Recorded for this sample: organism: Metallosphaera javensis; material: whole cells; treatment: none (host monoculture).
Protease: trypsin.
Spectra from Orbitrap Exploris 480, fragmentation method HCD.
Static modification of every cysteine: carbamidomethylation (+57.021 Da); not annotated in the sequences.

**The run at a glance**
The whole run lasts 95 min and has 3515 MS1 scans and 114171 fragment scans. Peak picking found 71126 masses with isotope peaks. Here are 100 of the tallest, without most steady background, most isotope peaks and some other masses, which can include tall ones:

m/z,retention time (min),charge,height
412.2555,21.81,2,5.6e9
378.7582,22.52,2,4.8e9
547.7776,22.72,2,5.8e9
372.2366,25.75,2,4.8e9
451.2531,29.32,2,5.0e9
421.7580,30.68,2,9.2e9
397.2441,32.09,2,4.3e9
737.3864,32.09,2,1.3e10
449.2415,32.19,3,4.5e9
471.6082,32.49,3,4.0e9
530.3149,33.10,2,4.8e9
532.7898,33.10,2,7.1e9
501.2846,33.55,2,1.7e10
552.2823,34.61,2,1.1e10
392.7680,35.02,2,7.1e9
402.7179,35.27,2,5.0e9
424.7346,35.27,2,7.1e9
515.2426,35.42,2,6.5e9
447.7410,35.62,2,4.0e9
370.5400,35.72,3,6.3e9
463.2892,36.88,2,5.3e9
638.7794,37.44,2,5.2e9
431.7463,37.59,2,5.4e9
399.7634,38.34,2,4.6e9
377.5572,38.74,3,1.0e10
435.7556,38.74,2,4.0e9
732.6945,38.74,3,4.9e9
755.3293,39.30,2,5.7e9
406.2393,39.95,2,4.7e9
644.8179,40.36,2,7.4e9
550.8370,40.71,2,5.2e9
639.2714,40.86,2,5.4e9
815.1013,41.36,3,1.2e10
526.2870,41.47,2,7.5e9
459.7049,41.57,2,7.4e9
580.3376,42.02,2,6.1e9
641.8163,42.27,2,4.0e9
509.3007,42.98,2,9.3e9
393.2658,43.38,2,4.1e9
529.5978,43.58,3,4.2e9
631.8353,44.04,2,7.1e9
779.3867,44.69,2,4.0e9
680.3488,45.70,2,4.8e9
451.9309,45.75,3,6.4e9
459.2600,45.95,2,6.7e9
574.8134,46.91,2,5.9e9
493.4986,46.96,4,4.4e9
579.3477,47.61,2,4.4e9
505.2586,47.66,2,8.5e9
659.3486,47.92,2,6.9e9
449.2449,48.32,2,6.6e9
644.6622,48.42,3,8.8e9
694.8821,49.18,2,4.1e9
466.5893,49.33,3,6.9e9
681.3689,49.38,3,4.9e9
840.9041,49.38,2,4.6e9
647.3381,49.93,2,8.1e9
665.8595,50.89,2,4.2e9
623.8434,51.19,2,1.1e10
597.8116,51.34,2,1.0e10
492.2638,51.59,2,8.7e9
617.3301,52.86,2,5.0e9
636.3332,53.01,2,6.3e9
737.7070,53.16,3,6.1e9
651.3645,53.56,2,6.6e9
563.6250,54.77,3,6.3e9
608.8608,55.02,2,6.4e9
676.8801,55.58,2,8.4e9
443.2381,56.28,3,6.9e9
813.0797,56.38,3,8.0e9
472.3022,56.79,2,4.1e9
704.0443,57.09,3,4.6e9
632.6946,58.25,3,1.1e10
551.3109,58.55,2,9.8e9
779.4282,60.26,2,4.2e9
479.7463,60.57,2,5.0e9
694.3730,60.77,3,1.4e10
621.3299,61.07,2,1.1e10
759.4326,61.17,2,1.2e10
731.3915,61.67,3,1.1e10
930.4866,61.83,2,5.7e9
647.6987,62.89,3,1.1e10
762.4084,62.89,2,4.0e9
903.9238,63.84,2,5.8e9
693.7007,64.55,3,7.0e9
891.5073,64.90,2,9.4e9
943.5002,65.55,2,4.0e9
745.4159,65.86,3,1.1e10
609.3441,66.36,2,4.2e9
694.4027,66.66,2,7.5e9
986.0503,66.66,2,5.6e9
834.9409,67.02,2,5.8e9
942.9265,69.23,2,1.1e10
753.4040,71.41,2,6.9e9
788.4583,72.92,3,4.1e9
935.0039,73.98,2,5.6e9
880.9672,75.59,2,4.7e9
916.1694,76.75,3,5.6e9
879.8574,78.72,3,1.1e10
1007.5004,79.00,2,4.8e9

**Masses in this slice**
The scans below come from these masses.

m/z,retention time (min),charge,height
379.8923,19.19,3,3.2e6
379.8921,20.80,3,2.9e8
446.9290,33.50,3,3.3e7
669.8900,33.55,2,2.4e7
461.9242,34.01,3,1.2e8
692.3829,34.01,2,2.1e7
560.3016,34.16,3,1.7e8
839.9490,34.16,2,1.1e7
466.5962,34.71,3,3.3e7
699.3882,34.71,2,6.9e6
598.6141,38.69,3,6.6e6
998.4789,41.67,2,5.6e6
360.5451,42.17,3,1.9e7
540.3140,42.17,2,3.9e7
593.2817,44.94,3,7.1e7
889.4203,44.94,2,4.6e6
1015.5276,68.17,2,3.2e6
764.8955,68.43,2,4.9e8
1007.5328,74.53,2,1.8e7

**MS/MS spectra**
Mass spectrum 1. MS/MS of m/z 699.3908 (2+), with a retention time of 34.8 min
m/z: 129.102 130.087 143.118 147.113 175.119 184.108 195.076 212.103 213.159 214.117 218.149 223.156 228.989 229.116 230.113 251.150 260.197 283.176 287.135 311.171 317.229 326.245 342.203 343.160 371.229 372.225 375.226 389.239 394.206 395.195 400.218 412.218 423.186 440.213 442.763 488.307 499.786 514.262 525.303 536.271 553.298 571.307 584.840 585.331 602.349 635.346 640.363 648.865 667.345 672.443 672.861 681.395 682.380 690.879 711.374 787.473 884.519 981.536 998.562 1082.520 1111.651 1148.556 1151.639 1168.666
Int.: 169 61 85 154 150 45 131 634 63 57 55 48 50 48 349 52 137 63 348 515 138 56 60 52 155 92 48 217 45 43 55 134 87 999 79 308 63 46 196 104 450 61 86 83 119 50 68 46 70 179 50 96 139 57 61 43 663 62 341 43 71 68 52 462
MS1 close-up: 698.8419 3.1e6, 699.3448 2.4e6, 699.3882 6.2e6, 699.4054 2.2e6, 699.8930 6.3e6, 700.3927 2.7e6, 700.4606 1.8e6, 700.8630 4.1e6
Peak annotations: y1 +R (175.119); y2 +K(me) (317.229); y5 +ILE (672.443); y6 +D (787.473); y7 +P (884.519); y7 2+ (442.763); y8 +N (998.562); y8 2+ (499.786); y9 +L (1111.651); y10 +G (1168.666); y10 2+ (584.840); y11 2+ +Q (648.865); b2 +TQ (230.113); b3 +G (287.135); b4 +L (400.218); b5 +N (514.262); y8-NH3 (981.536); y10-NH3 (1151.639); b2-H2O (212.103); a4 (372.225); p-NH3 2+ (690.879); int. DI (229.116); int. DIL (342.203); int. LNPD (440.213)
Suggested sequence: TQGLNPDILEK(me)R [very likely, 90%]

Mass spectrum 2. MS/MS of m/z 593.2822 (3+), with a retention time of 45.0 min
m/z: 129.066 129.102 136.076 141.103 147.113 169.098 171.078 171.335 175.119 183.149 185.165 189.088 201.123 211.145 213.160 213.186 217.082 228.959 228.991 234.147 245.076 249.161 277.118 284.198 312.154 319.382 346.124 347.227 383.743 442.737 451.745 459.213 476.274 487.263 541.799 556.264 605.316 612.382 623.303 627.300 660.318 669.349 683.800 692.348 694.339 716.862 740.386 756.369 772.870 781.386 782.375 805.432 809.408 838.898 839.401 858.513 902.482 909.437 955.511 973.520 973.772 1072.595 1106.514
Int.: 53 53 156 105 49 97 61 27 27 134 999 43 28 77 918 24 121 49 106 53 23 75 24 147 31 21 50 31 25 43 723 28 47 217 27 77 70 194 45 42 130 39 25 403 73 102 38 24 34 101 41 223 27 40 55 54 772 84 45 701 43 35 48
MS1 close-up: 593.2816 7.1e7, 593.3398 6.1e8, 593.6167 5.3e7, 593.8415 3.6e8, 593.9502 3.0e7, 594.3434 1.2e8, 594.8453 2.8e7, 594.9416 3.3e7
Peak annotations: nothing assigned
Suggested sequence: no confident match

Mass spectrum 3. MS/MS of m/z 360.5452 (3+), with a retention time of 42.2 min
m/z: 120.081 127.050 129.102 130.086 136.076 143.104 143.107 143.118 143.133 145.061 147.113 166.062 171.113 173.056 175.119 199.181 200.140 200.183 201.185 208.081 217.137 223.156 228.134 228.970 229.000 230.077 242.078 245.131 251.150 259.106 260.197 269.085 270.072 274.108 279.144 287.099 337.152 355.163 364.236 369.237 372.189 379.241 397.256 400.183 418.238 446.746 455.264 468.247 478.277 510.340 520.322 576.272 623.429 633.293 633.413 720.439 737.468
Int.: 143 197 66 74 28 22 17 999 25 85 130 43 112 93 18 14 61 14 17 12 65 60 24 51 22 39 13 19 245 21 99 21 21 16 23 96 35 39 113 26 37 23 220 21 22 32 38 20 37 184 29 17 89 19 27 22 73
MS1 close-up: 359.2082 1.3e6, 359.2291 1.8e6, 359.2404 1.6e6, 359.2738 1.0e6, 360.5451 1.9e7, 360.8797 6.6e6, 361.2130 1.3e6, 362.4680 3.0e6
Peak annotations: y1 +K (147.113); y2 +L (260.197); y3 +H (397.256); y4 +I (510.340); y5 +L (623.429); y6 +N (737.468); y6 2+ (369.237); y8 2+ +GD (455.264); b2 +GL (171.113); b3 +G (228.134); y1-H2O (129.102); y1-NH3 (130.086); y6-NH3 (720.439); y7-NH3 2+ (418.238); y8-NH3 2+ (446.746); a2 (143.118); a3 (200.140); int. GD-CO (145.061); int. GD (173.056); int. IH-CO (223.156); int. DN (230.077); int. IH (251.150); int. GDN (287.099); int. LIH (364.236); int. LGDN (400.183); int. NLIH (478.277)
Suggested sequence: GLGDNLIHLK [near certain, 99%]

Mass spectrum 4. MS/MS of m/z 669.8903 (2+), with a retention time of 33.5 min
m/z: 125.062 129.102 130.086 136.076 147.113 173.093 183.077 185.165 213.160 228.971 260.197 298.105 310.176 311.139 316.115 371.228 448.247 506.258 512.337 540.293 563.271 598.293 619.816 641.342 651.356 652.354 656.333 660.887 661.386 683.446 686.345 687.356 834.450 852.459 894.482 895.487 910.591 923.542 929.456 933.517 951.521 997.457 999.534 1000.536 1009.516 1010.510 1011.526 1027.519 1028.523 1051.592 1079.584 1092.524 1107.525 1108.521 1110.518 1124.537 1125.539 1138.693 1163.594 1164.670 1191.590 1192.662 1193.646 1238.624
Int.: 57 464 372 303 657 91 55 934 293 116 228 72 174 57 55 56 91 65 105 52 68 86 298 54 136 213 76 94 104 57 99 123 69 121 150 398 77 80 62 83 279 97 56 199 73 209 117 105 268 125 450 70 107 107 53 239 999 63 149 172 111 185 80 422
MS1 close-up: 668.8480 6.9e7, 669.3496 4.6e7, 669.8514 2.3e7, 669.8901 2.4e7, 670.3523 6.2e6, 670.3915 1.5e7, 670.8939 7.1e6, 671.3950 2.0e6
Peak annotations: y1 +K (147.113); y2 +I (260.197); y6 (683.446); y8 +AR (910.591); y9 2+ +L (512.337); y10 +D (1138.693); b3 +EAD (316.115); b6 +LAR (656.333); b8 +PV (852.459); b9 +V (951.521); b10 +Q (1079.584); b10 2+ (540.293); b11 +I (1192.662); y1-H2O (129.102); y1-NH3 (130.086); y3-NH3 (371.228); b2-H2O (183.077); b3-H2O (298.105); b8-H2O (834.450); b9-H2O (933.517); a2 (173.093); a10 (1051.592); a11 (1164.670); p-H2O 2+ (660.887); p-NH3 2+ (661.386)
Suggested sequence: EADLARPVVQIK [near certain, 99%]

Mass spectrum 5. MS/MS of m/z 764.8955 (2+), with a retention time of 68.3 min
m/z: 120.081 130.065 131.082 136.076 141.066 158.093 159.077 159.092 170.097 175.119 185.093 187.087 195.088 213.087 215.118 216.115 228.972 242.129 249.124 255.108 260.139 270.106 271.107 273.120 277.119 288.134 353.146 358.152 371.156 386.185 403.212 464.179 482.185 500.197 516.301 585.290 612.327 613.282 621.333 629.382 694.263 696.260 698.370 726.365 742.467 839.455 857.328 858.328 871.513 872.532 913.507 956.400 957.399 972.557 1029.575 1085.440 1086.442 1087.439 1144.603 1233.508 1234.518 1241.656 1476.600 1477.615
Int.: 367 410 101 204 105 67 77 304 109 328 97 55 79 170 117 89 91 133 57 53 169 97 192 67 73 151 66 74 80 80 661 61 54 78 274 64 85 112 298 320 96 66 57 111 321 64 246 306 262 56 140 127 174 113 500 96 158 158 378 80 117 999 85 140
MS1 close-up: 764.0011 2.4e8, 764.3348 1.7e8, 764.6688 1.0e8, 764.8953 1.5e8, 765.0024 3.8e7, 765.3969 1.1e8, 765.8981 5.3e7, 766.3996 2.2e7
Peak annotations: y1 +R (175.119); y3 +PM (403.212); y4 +I (516.301); y5 +L (629.382); y6 +L (742.467); y8 +SE(me) (972.557); y9 +G (1029.575); y10 +D (1144.603); y11 +P (1241.656); y11 2+ (621.333); b2 +WT (288.134); y1-NH3 (158.093); y3-NH3 (386.185); y11-H2O 2+ (612.327); a2 (260.139); int. PD-CO (185.093); int. PD (213.087); int. PDG (270.106); int. TPDG (371.156); int. PDGSE(me) (500.197); int. PDGSE(me)L (613.282); immonium W (159.092)
Suggested sequence: WTPDGSE(me)LLIPMR [toss-up, 60%]

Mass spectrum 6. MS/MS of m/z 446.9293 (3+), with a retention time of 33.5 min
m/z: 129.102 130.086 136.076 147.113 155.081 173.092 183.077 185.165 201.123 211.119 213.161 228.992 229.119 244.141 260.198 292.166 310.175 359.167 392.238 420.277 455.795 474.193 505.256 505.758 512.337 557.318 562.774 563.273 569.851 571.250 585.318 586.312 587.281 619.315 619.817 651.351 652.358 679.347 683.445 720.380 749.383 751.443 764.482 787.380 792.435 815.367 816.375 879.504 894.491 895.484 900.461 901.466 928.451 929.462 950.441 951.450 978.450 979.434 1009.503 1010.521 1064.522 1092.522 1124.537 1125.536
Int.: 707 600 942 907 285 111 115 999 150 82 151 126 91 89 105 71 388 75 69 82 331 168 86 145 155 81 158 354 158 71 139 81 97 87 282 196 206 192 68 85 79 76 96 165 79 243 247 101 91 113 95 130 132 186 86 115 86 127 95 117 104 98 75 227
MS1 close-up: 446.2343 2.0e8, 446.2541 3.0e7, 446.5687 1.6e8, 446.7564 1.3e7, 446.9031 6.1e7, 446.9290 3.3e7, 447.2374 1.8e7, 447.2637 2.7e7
The same neutral mass as scan 4, at another charge and at about the same time. Recurring here: that scan's y1, y2, y6 and y9 2+.
Peak annotations: y1 +K (147.113); y2 +I (260.198); y6 (683.445); y7 2+ +R (420.277); y8 2+ +A (455.795); y9 2+ +L (512.337); y10 2+ +D (569.851); y1-H2O (129.102); y1-NH3 (130.086); b2-H2O (183.077); a2 (173.092)
Suggested sequence: EADLARPVVQIK [near certain, 99%]

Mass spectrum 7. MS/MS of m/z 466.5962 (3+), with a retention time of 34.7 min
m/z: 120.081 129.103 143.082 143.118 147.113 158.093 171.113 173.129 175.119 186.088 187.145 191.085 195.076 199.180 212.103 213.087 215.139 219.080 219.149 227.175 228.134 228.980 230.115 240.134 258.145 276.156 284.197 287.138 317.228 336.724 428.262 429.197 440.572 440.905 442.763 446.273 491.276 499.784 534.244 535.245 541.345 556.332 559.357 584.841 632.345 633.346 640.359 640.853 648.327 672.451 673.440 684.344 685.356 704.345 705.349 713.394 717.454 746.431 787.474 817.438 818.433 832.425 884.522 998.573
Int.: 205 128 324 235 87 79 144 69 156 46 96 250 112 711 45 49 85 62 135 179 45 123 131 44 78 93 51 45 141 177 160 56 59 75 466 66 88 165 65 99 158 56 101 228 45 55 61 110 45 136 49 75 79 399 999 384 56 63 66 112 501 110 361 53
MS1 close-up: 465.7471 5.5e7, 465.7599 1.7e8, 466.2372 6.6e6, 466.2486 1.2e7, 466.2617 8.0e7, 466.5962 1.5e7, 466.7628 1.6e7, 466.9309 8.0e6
Same neutral mass as scan 1, at another charge and at about the same time. Recurring here: scan 1's y2, y5, y6, y7, y7 2+, y8, y8 2+ and y10 2+.
Peak annotations: y1 +R (175.119); y2 +K(me) (317.228); y3 +E (446.273); y4 +L (559.357); y5 +I (672.451); y5 2+ (336.724); y6 +D (787.474); y7 +P (884.522); y7 2+ (442.763); y8 +N (998.573); y8 2+ (499.784); y9 2+ +L (556.332); y10 2+ +G (584.841); b2 +TQ (230.115); b3 +G (287.138); y1-NH3 (158.093); y3-H2O (428.262); y4-H2O (541.345); y8-NH3 2+ (491.276); y11-NH3 2+ (640.359); b2-H2O (212.103); b2-NH3 (213.087)
Suggested sequence: TQGLNPDILEK(me)R [very likely, 90%]

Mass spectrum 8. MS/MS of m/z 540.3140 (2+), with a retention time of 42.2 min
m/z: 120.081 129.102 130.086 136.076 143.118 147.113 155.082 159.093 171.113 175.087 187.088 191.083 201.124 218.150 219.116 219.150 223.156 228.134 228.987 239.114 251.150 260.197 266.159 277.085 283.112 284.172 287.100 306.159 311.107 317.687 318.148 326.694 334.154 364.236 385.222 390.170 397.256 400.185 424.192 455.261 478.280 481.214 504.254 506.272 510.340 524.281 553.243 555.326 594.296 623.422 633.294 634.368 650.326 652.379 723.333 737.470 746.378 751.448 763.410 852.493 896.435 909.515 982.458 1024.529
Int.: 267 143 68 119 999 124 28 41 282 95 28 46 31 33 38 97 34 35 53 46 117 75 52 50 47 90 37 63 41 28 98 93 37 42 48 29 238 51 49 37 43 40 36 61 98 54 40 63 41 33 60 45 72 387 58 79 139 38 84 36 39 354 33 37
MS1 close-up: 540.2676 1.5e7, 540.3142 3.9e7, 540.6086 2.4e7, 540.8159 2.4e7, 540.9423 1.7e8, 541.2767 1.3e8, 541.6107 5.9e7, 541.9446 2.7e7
Same neutral mass as scan 3, at another charge and at about the same time. The peaks in common include scan 3's b3, y1, y2, y3, y4, y5, y6 and y8 2+.
Peak annotations: y1 +K (147.113); y2 +L (260.197); y3 +H (397.256); y4 +I (510.340); y5 +L (623.422); y6 +N (737.470); y7 +D (852.493); y8 +G (909.515); y8 2+ (455.261); b2 +GL (171.113); b3 +G (228.134); y1-H2O (129.102); y1-NH3 (130.086); a2 (143.118); int. IH-CO (223.156); int. IH (251.150); int. GDN (287.100); int. LIH (364.236); int. LGDN (400.185); int. NLIH (478.280)
Suggested sequence: GLGDNLIHLK [near certain, 99%]

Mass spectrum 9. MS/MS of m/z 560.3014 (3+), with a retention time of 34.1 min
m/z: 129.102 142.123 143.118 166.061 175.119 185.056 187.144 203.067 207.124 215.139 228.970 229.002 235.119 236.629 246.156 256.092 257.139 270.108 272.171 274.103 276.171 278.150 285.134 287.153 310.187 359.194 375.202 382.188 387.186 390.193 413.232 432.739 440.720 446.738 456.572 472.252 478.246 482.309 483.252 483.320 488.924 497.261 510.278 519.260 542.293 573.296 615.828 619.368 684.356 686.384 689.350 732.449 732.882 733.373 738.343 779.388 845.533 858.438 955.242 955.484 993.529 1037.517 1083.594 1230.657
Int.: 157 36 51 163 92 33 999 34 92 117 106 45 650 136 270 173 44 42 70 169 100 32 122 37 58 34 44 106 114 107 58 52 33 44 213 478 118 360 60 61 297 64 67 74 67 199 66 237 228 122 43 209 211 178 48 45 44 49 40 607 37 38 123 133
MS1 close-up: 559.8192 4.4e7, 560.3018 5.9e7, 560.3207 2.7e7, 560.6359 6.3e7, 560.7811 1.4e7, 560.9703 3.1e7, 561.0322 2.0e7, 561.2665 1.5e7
Peak annotations: y1 +R (175.119); y2 +A (246.156); y3 +E (375.202); y4 +P (472.252); y4 2+ (236.629); y5 +T (573.296); y5 2+ (287.153); y6 +I (686.384); y8 +GD (858.438); y9 +P (955.484); y9 2+ (478.246); y10 2+ +K (542.293); y11 +F (1230.657); y11 2+ (615.828); y12 2+ +H (684.356); y12 3+ (456.572); y13 2+ +P (732.882); y13 3+ (488.924); b2 +TL (215.139); b9 2+ (497.261); y5-H2O 2+ (278.150); a2 (187.144); int. PH-CO (207.124); int. PH (235.119); int. HF-CO (257.139); int. PGD (270.108); int. FK (276.171); int. HF (285.134); int. PHF (382.188); int. GDIT (387.186); int. HFK (413.232)
Suggested sequence: TLPHFKPGDITPEAR [near certain, 99%]

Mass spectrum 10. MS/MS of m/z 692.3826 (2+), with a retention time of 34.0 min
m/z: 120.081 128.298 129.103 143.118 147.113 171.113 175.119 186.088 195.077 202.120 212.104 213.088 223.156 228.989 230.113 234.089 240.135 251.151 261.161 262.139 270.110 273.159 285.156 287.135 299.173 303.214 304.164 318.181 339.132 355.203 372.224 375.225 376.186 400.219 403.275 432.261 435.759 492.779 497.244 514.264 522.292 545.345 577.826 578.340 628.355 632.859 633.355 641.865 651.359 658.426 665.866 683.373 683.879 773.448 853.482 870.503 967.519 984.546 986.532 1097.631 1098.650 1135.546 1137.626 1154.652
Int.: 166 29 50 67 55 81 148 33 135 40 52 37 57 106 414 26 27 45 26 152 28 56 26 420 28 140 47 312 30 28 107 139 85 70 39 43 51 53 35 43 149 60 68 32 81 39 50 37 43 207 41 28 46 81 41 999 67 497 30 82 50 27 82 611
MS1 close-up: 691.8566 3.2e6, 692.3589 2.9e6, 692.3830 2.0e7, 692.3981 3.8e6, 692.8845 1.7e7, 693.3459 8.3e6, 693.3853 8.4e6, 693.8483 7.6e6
Against scan 7, this peptide measures about 14.02 Da lighter. Shared peaks include scan 7's b2, b3 and y1. Shifted by that mass: scan 7's y2 to 303.214, y3 to 432.261, y4 to 545.345, y5 to 658.426, y6 to 773.448.
Peak annotations: y1 +R (175.119); y2 +K (303.214); y3 +E (432.261); y4 +L (545.345); y5 +I (658.426); y6 +D (773.448); y7 +P (870.503); y7 2+ (435.759); y8 +N (984.546); y8 2+ (492.779); y9 +L (1097.631); y10 +G (1154.652); y10 2+ (577.826); y11 2+ +Q (641.865); b2 +TQ (230.113); b3 +G (287.135); b4 +L (400.219); b5 +N (514.264); y7-NH3 (853.482); y8-NH3 (967.519); y10-NH3 (1137.626); y11-H2O 2+ (632.859); b2-H2O (212.104); b2-NH3 (213.088); b3-NH3 (270.110); a2 (202.120); a4 (372.224); p-H2O 2+ (683.373); p-NH3 2+ (683.879); int. GL-CO (143.118); int. GL (171.113); int. QG (186.088); int. GLN (285.156); int. QGL (299.173); y11-H2O 2+ 13C (633.355)
Suggested sequence: TQGLNPDILEKR [near certain, 99%]

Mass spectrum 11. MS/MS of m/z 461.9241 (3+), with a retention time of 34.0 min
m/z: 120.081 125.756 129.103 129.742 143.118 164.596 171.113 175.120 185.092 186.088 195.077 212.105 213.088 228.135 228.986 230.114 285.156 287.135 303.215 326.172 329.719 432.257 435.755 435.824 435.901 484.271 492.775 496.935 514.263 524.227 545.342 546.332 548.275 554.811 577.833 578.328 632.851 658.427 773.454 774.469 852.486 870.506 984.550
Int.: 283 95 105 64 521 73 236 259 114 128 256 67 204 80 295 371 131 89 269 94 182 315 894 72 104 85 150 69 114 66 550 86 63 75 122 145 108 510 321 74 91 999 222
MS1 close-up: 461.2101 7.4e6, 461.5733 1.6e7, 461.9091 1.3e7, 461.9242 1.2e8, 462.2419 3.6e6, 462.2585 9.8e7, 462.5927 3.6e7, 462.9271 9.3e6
The same neutral mass as scan 10, in a different charge state and at about the same time. The peaks in common include scan 10's y4, y5, y6, y7, y7 2+, y8, y8 2+ and y10 2+.
Peak annotations: y1 +R (175.120); y2 +K (303.215); y3 +E (432.257); y4 +L (545.342); y5 +I (658.427); y5 2+ (329.719); y6 +D (773.454); y7 +P (870.506); y7 2+ (435.755); y8 +N (984.550); y8 2+ (492.775); y10 2+ +GL (577.833); b2 +TQ (230.114); b3 +G (287.135); b5 +LN (514.263); y8-NH3 2+ (484.271); y11-H2O 2+ (632.851); b2-H2O (212.105); b2-NH3 (213.088); int. GL-CO (143.118); int. GL (171.113); int. QG (186.088); int. LN (228.135); int. GLN (285.156); int. PDI (326.172)
Suggested sequence: TQGLNPDILEKR [near certain, 99%]

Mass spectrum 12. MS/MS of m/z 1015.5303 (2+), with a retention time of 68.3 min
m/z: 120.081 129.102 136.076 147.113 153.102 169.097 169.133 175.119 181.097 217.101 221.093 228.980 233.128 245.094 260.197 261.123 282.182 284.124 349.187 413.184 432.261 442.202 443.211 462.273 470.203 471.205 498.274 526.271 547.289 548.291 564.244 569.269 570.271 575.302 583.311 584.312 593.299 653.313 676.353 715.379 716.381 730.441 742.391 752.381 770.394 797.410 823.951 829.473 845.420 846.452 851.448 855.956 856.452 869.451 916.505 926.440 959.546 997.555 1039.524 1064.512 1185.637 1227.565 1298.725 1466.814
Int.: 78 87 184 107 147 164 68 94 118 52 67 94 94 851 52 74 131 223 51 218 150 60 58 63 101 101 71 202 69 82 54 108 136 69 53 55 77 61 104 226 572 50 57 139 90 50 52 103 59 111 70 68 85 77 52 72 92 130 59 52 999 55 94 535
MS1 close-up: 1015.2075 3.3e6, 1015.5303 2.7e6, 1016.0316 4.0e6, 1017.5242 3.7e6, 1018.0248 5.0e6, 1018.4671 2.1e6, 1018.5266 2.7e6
Peak annotations: y1 +K (147.113); y2 +I (260.197); y5 +GEE (575.302); y6 +T (676.353); y8 +GI (846.452); y9 +L (959.546); y11 +PE (1185.637); y12 +I (1298.725); y14 +PA (1466.814); y16 2+ +PM(ox) (855.956); b2 +YG (221.093); b5 +VPM(ox) (564.244); b8 +PAI (845.420); y1-H2O (129.102); y11-H2O 2+ (584.312); y16-CH4SO 2+ (823.951); int. PAI (282.182); int. PM(ox)PA (413.184); int. PM(ox)PAI (526.271); immonium Y (136.076); y16 2+ 13C (856.452)
Suggested sequence: YGVPM(ox)PAIPELGITGEEIK [near certain, 99%]

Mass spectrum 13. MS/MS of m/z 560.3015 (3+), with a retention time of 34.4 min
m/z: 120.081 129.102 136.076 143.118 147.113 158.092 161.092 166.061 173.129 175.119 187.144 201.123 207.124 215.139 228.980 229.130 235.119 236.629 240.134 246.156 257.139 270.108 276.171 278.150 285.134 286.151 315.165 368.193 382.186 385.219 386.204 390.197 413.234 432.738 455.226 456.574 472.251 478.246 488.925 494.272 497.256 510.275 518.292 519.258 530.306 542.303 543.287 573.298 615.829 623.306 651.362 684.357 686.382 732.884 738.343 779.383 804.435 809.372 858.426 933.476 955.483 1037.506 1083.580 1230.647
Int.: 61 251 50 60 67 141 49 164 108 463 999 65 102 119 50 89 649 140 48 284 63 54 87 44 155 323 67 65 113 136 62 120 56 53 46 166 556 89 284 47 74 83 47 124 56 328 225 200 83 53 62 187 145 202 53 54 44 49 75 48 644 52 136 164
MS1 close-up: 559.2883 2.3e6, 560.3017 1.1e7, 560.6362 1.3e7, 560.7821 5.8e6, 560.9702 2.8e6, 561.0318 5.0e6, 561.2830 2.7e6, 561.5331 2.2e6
Same precursor as scan 9 and at about the same time. The peaks in common include that scan's y9, y9 2+, y11, y11 2+, y12 2+, y12 3+, y13 2+ and y13 3+.
Peak annotations: y1 +R (175.119); y2 +A (246.156); y4 +PE (472.251); y4 2+ (236.629); y5 +T (573.298); y6 +I (686.382); y8 +GD (858.426); y9 +P (955.483); y9 2+ (478.246); y10 +K (1083.580); y11 +F (1230.647); y11 2+ (615.829); y12 2+ +H (684.357); y12 3+ (456.574); y13 2+ +P (732.884); y13 3+ (488.925); b2 +TL (215.139); b9 2+ (497.256); y1-NH3 (158.092); y2-NH3 (229.130); y4-NH3 (455.226); y5-H2O 2+ (278.150); b7-NH3 (804.435); a2 (187.144); int. PH-CO (207.124); int. PH (235.119); int. HF-CO (257.139); int. PGD (270.108); int. FK (276.171); int. HF (285.134); int. PHF (382.186); immonium F (120.081)
Suggested sequence: TLPHFKPGDITPEAR [near certain, 99%]

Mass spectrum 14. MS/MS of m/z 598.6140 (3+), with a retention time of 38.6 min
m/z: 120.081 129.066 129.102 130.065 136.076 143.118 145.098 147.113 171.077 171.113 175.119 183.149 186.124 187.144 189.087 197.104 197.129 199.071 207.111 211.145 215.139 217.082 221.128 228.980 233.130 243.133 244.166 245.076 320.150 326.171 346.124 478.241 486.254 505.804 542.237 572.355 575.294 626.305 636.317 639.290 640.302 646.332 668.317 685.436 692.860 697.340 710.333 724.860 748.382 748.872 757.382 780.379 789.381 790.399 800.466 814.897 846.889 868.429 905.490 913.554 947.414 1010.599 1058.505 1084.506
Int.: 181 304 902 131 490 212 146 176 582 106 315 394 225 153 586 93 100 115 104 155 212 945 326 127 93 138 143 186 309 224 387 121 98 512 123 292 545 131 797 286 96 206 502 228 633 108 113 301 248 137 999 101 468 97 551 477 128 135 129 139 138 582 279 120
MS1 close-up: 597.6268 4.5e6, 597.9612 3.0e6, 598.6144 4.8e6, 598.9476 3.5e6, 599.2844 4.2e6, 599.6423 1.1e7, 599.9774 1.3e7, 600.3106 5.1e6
Peak annotations: nothing assigned
Suggested sequence: unidentified

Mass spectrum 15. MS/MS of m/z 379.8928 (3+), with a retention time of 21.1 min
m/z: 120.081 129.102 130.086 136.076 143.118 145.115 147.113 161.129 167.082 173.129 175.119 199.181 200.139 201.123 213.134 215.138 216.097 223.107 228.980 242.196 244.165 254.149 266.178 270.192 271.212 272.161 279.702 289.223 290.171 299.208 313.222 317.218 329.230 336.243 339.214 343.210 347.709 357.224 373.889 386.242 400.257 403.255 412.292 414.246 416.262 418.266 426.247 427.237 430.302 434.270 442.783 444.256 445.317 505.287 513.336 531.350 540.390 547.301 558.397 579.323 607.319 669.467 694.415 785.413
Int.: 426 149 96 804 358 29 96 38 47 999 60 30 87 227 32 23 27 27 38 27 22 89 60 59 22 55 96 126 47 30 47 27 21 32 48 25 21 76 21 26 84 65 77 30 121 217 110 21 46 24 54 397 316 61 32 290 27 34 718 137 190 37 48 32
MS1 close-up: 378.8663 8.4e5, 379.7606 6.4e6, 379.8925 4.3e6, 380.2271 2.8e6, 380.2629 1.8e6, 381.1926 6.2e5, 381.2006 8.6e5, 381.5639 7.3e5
Peak annotations: y1 +K (147.113); y2 +K(me) (289.223); y2 2+ (145.115); y3 +E (418.266); y4 +L (531.350); y4 2+ (266.178); y5 +Y (694.415); y5 2+ (347.709); b2 +RL (270.192); b3 +S (357.224); b4 +S (444.256); b5 +Y (607.319); y1-H2O (129.102); y1-NH3 (130.086); y2-H2O (271.212); y3-H2O (400.257); y3-NH3 2+ (201.123); y4-H2O (513.336); b3-H2O (339.214); b4-H2O (426.247); a2 (242.196); a3 (329.230); a4 (416.262); a5 (579.323); p-H2O 3+ (373.889); int. EK(me)-CO (244.165); int. EK(me)-H2O (254.149); int. EK(me) (272.161); immonium Y (136.076)
Suggested sequence: RLSSYLEK(me)K [very likely, 90%]

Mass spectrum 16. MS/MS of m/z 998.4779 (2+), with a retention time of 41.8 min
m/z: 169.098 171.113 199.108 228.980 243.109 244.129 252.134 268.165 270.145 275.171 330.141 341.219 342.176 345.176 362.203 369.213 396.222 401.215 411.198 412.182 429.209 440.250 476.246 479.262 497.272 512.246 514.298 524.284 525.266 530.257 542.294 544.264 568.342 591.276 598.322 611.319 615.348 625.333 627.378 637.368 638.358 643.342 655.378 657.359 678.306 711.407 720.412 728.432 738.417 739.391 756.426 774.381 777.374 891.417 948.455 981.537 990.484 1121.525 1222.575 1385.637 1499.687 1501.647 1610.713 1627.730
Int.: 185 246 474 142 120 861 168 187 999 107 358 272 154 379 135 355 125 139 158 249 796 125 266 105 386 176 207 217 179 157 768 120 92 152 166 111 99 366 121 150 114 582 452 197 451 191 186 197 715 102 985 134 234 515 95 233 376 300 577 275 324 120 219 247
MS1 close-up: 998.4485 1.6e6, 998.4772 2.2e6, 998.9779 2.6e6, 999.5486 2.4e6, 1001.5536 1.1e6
Peak annotations: y3 +GAK (275.171); y4 +S (362.203); y5 +N (476.246); y6 +D (591.276); y7 +S (678.306); y8 +V (777.374); y9 +N (891.417); y10 +V (990.484); y11 +M (1121.525); y12 +T (1222.575); y13 +Y (1385.637); y14 +N (1499.687); y15 +Q (1627.730); b2 +TP (199.108); b3 +A (270.145); b4 +V (369.213); b5 +Q (497.272); b6 +N (611.319); b7 +Y (774.381); y4-NH3 (345.176); y15-NH3 (1610.713); b3-H2O (252.134); b5-H2O (479.262); a2 (171.113); a4 (341.219); int. PA (169.098); int. QN (243.109); int. PAV (268.165); int. NSGA (330.141); int. VQN (342.176); int. PAVQ (396.222)
Suggested sequence: TPAVQNYTMVNVSDNSGAK [near certain, 99%]

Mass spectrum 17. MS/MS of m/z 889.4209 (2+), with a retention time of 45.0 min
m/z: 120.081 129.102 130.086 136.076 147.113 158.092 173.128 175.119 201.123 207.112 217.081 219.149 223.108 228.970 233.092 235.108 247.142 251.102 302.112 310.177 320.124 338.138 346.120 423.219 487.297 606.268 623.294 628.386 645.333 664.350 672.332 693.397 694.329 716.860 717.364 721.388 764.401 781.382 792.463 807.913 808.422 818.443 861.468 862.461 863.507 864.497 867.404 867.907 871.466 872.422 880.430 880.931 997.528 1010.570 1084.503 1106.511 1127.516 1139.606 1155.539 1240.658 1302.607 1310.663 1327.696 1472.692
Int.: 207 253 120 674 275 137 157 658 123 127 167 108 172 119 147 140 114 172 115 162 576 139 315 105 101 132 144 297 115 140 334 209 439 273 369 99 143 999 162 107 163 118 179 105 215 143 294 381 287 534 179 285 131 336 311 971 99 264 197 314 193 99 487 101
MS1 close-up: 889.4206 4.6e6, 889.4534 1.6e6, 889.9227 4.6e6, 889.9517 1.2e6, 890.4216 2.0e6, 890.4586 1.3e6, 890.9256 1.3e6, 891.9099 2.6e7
Peak annotations: nothing assigned
Suggested sequence: unknown

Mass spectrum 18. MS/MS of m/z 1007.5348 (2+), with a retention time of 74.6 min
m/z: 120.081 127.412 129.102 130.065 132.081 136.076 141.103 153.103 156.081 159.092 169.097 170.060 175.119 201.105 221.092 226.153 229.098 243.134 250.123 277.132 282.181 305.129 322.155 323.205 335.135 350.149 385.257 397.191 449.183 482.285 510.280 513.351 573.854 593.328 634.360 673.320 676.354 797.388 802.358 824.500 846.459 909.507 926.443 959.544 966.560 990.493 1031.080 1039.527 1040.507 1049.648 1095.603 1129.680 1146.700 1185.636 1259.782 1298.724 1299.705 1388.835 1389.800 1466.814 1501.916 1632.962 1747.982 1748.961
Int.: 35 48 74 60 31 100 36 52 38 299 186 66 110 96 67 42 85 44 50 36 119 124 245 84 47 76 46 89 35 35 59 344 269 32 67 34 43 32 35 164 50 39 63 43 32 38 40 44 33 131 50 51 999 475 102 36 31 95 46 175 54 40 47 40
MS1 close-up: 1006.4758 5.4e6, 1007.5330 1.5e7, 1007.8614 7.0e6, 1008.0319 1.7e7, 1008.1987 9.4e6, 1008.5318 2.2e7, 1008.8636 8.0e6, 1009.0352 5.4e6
Relative to scan 12, this peptide measures about 15.99 Da lighter. Shared peaks include scan 12's b2, y6, y8, y9, y11, y12 and y14.
Peak annotations: y6 (676.354); y8 +GI (846.459); y9 +L (959.544); y11 +PE (1185.636); y11 2+ (593.328); y12 +I (1298.724); y14 +PA (1466.814); b2 +YG (221.092); y1-H2O (129.102); immonium Y (136.076)
Suggested sequence: YGVPMPAIPELGITGEEIK [very likely, 90%]
Probably mixed in: WYNGPTLEEALDMLEIPPKPVDKPLR [z=3] - y1 (175.119); b2 (350.149); y3 (385.257); y4 (513.351); y7 (824.500); y9 (1049.648); y10 (1146.700); y11 (1259.782); y12 (1388.835); y13 (1501.916); y14 (1632.962); y15 (1747.982)

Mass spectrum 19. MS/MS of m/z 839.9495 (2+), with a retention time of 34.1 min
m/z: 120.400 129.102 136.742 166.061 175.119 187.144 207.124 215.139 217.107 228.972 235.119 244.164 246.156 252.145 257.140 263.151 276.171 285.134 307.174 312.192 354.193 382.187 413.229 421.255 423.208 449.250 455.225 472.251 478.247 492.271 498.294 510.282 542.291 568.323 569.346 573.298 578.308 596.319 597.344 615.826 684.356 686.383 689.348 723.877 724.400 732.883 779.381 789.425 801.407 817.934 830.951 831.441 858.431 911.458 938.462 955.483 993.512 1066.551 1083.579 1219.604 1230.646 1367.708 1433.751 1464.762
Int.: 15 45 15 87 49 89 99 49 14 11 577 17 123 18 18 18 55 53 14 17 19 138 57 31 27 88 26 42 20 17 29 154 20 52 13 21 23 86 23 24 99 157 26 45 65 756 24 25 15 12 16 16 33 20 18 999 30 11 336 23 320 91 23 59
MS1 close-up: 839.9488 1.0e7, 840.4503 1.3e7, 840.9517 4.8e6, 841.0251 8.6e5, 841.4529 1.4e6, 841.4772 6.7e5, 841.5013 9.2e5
Same neutral mass as scan 13, in a different charge state and at about the same time. Shared peaks include scan 13's y8, y9, y9 2+, y10, y11, y11 2+, y12 2+ and y13 2+.
Peak annotations: y1 +R (175.119); y2 +A (246.156); y4 +PE (472.251); y5 +T (573.298); y6 +I (686.383); y7 +D (801.407); y8 +G (858.431); y9 +P (955.483); y9 2+ (478.247); y10 +K (1083.579); y10 2+ (542.291); y11 +F (1230.646); y11 2+ (615.826); y12 +H (1367.708); y12 2+ (684.356); y13 +P (1464.762); y13 2+ (732.883); y14 2+ +L (789.425); b2 +TL (215.139); b3 +P (312.192); b4 +H (449.250); b5 +F (596.319); b9 (993.512); b13 (1433.751); y4-NH3 (455.225); y9-NH3 (938.462); y10-NH3 (1066.551); y13-H2O 2+ (723.877); b5-H2O (578.308); a2 (187.144); a4 (421.255); a5 (568.323); p-NH3 2+ (831.441); int. PH-CO (207.124); int. PH (235.119); int. HF-CO (257.140); int. FK (276.171); int. HF (285.134); int. PHF (382.187); int. HFK (413.229); int. PHFK (510.282)
Suggested sequence: TLPHFKPGDITPEAR [near certain, 99%]

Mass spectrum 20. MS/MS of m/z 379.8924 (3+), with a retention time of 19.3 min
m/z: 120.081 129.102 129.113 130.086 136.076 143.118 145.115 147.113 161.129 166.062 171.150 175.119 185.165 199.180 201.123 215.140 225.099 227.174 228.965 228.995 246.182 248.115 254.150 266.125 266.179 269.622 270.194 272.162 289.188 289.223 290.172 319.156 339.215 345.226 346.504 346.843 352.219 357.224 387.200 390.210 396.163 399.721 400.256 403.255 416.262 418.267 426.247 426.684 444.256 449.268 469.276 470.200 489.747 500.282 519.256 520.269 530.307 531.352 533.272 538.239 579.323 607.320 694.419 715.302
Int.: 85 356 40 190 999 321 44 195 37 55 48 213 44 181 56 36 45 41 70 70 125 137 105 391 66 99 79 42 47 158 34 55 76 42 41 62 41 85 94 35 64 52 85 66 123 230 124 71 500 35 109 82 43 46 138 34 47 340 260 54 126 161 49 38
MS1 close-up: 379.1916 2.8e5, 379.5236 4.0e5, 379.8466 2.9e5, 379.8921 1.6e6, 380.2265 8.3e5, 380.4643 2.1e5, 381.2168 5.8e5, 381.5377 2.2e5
Same precursor as scan 15, but 2 min earlier. Shared peaks include scan 15's b5, y1, y2, y2 2+, y3, y4, y4 2+ and y5.
Peak annotations: y1 +K (147.113); y2 +K(me) (289.223); y2 2+ (145.115); y3 +E (418.267); y4 +L (531.352); y4 2+ (266.179); y5 +Y (694.419); b2 +RL (270.194); b3 +S (357.224); b4 +S (444.256); b5 +Y (607.320); y1-H2O (129.102); y1-NH3 (130.086); y3-H2O (400.256); y3-NH3 2+ (201.123); b3-H2O (339.215); b4-H2O (426.247); a1 (129.113); a4 (416.262); a5 (579.323); int. EK(me)-H2O (254.150); int. EK(me) (272.162); immonium Y (136.076)
Suggested sequence: RLSSYLEK(me)K [very likely, 90%]

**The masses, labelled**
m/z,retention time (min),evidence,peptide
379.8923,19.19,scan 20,RLSSYLEK(me)K
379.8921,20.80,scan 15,RLSSYLEK(me)K
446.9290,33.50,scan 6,EADLARPVVQIK
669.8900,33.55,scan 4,EADLARPVVQIK
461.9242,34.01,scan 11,TQGLNPDILEKR
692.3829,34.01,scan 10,TQGLNPDILEKR
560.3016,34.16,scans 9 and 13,TLPHFKPGDITPEAR
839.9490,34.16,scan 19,TLPHFKPGDITPEAR
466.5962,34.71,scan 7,TQGLNPDILEK(me)R
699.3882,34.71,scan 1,TQGLNPDILEK(me)R
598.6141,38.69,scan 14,unlabelled
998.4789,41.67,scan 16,TPAVQNYTMVNVSDNSGAK
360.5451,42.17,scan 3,GLGDNLIHLK
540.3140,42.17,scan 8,GLGDNLIHLK
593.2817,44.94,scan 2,unlabelled
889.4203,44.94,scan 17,unlabelled
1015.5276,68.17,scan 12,YGVPM(ox)PAIPELGITGEEIK
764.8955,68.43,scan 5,WTPDGSE(me)LLIPMR (uncertain)
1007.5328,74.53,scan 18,YGVPMPAIPELGITGEEIK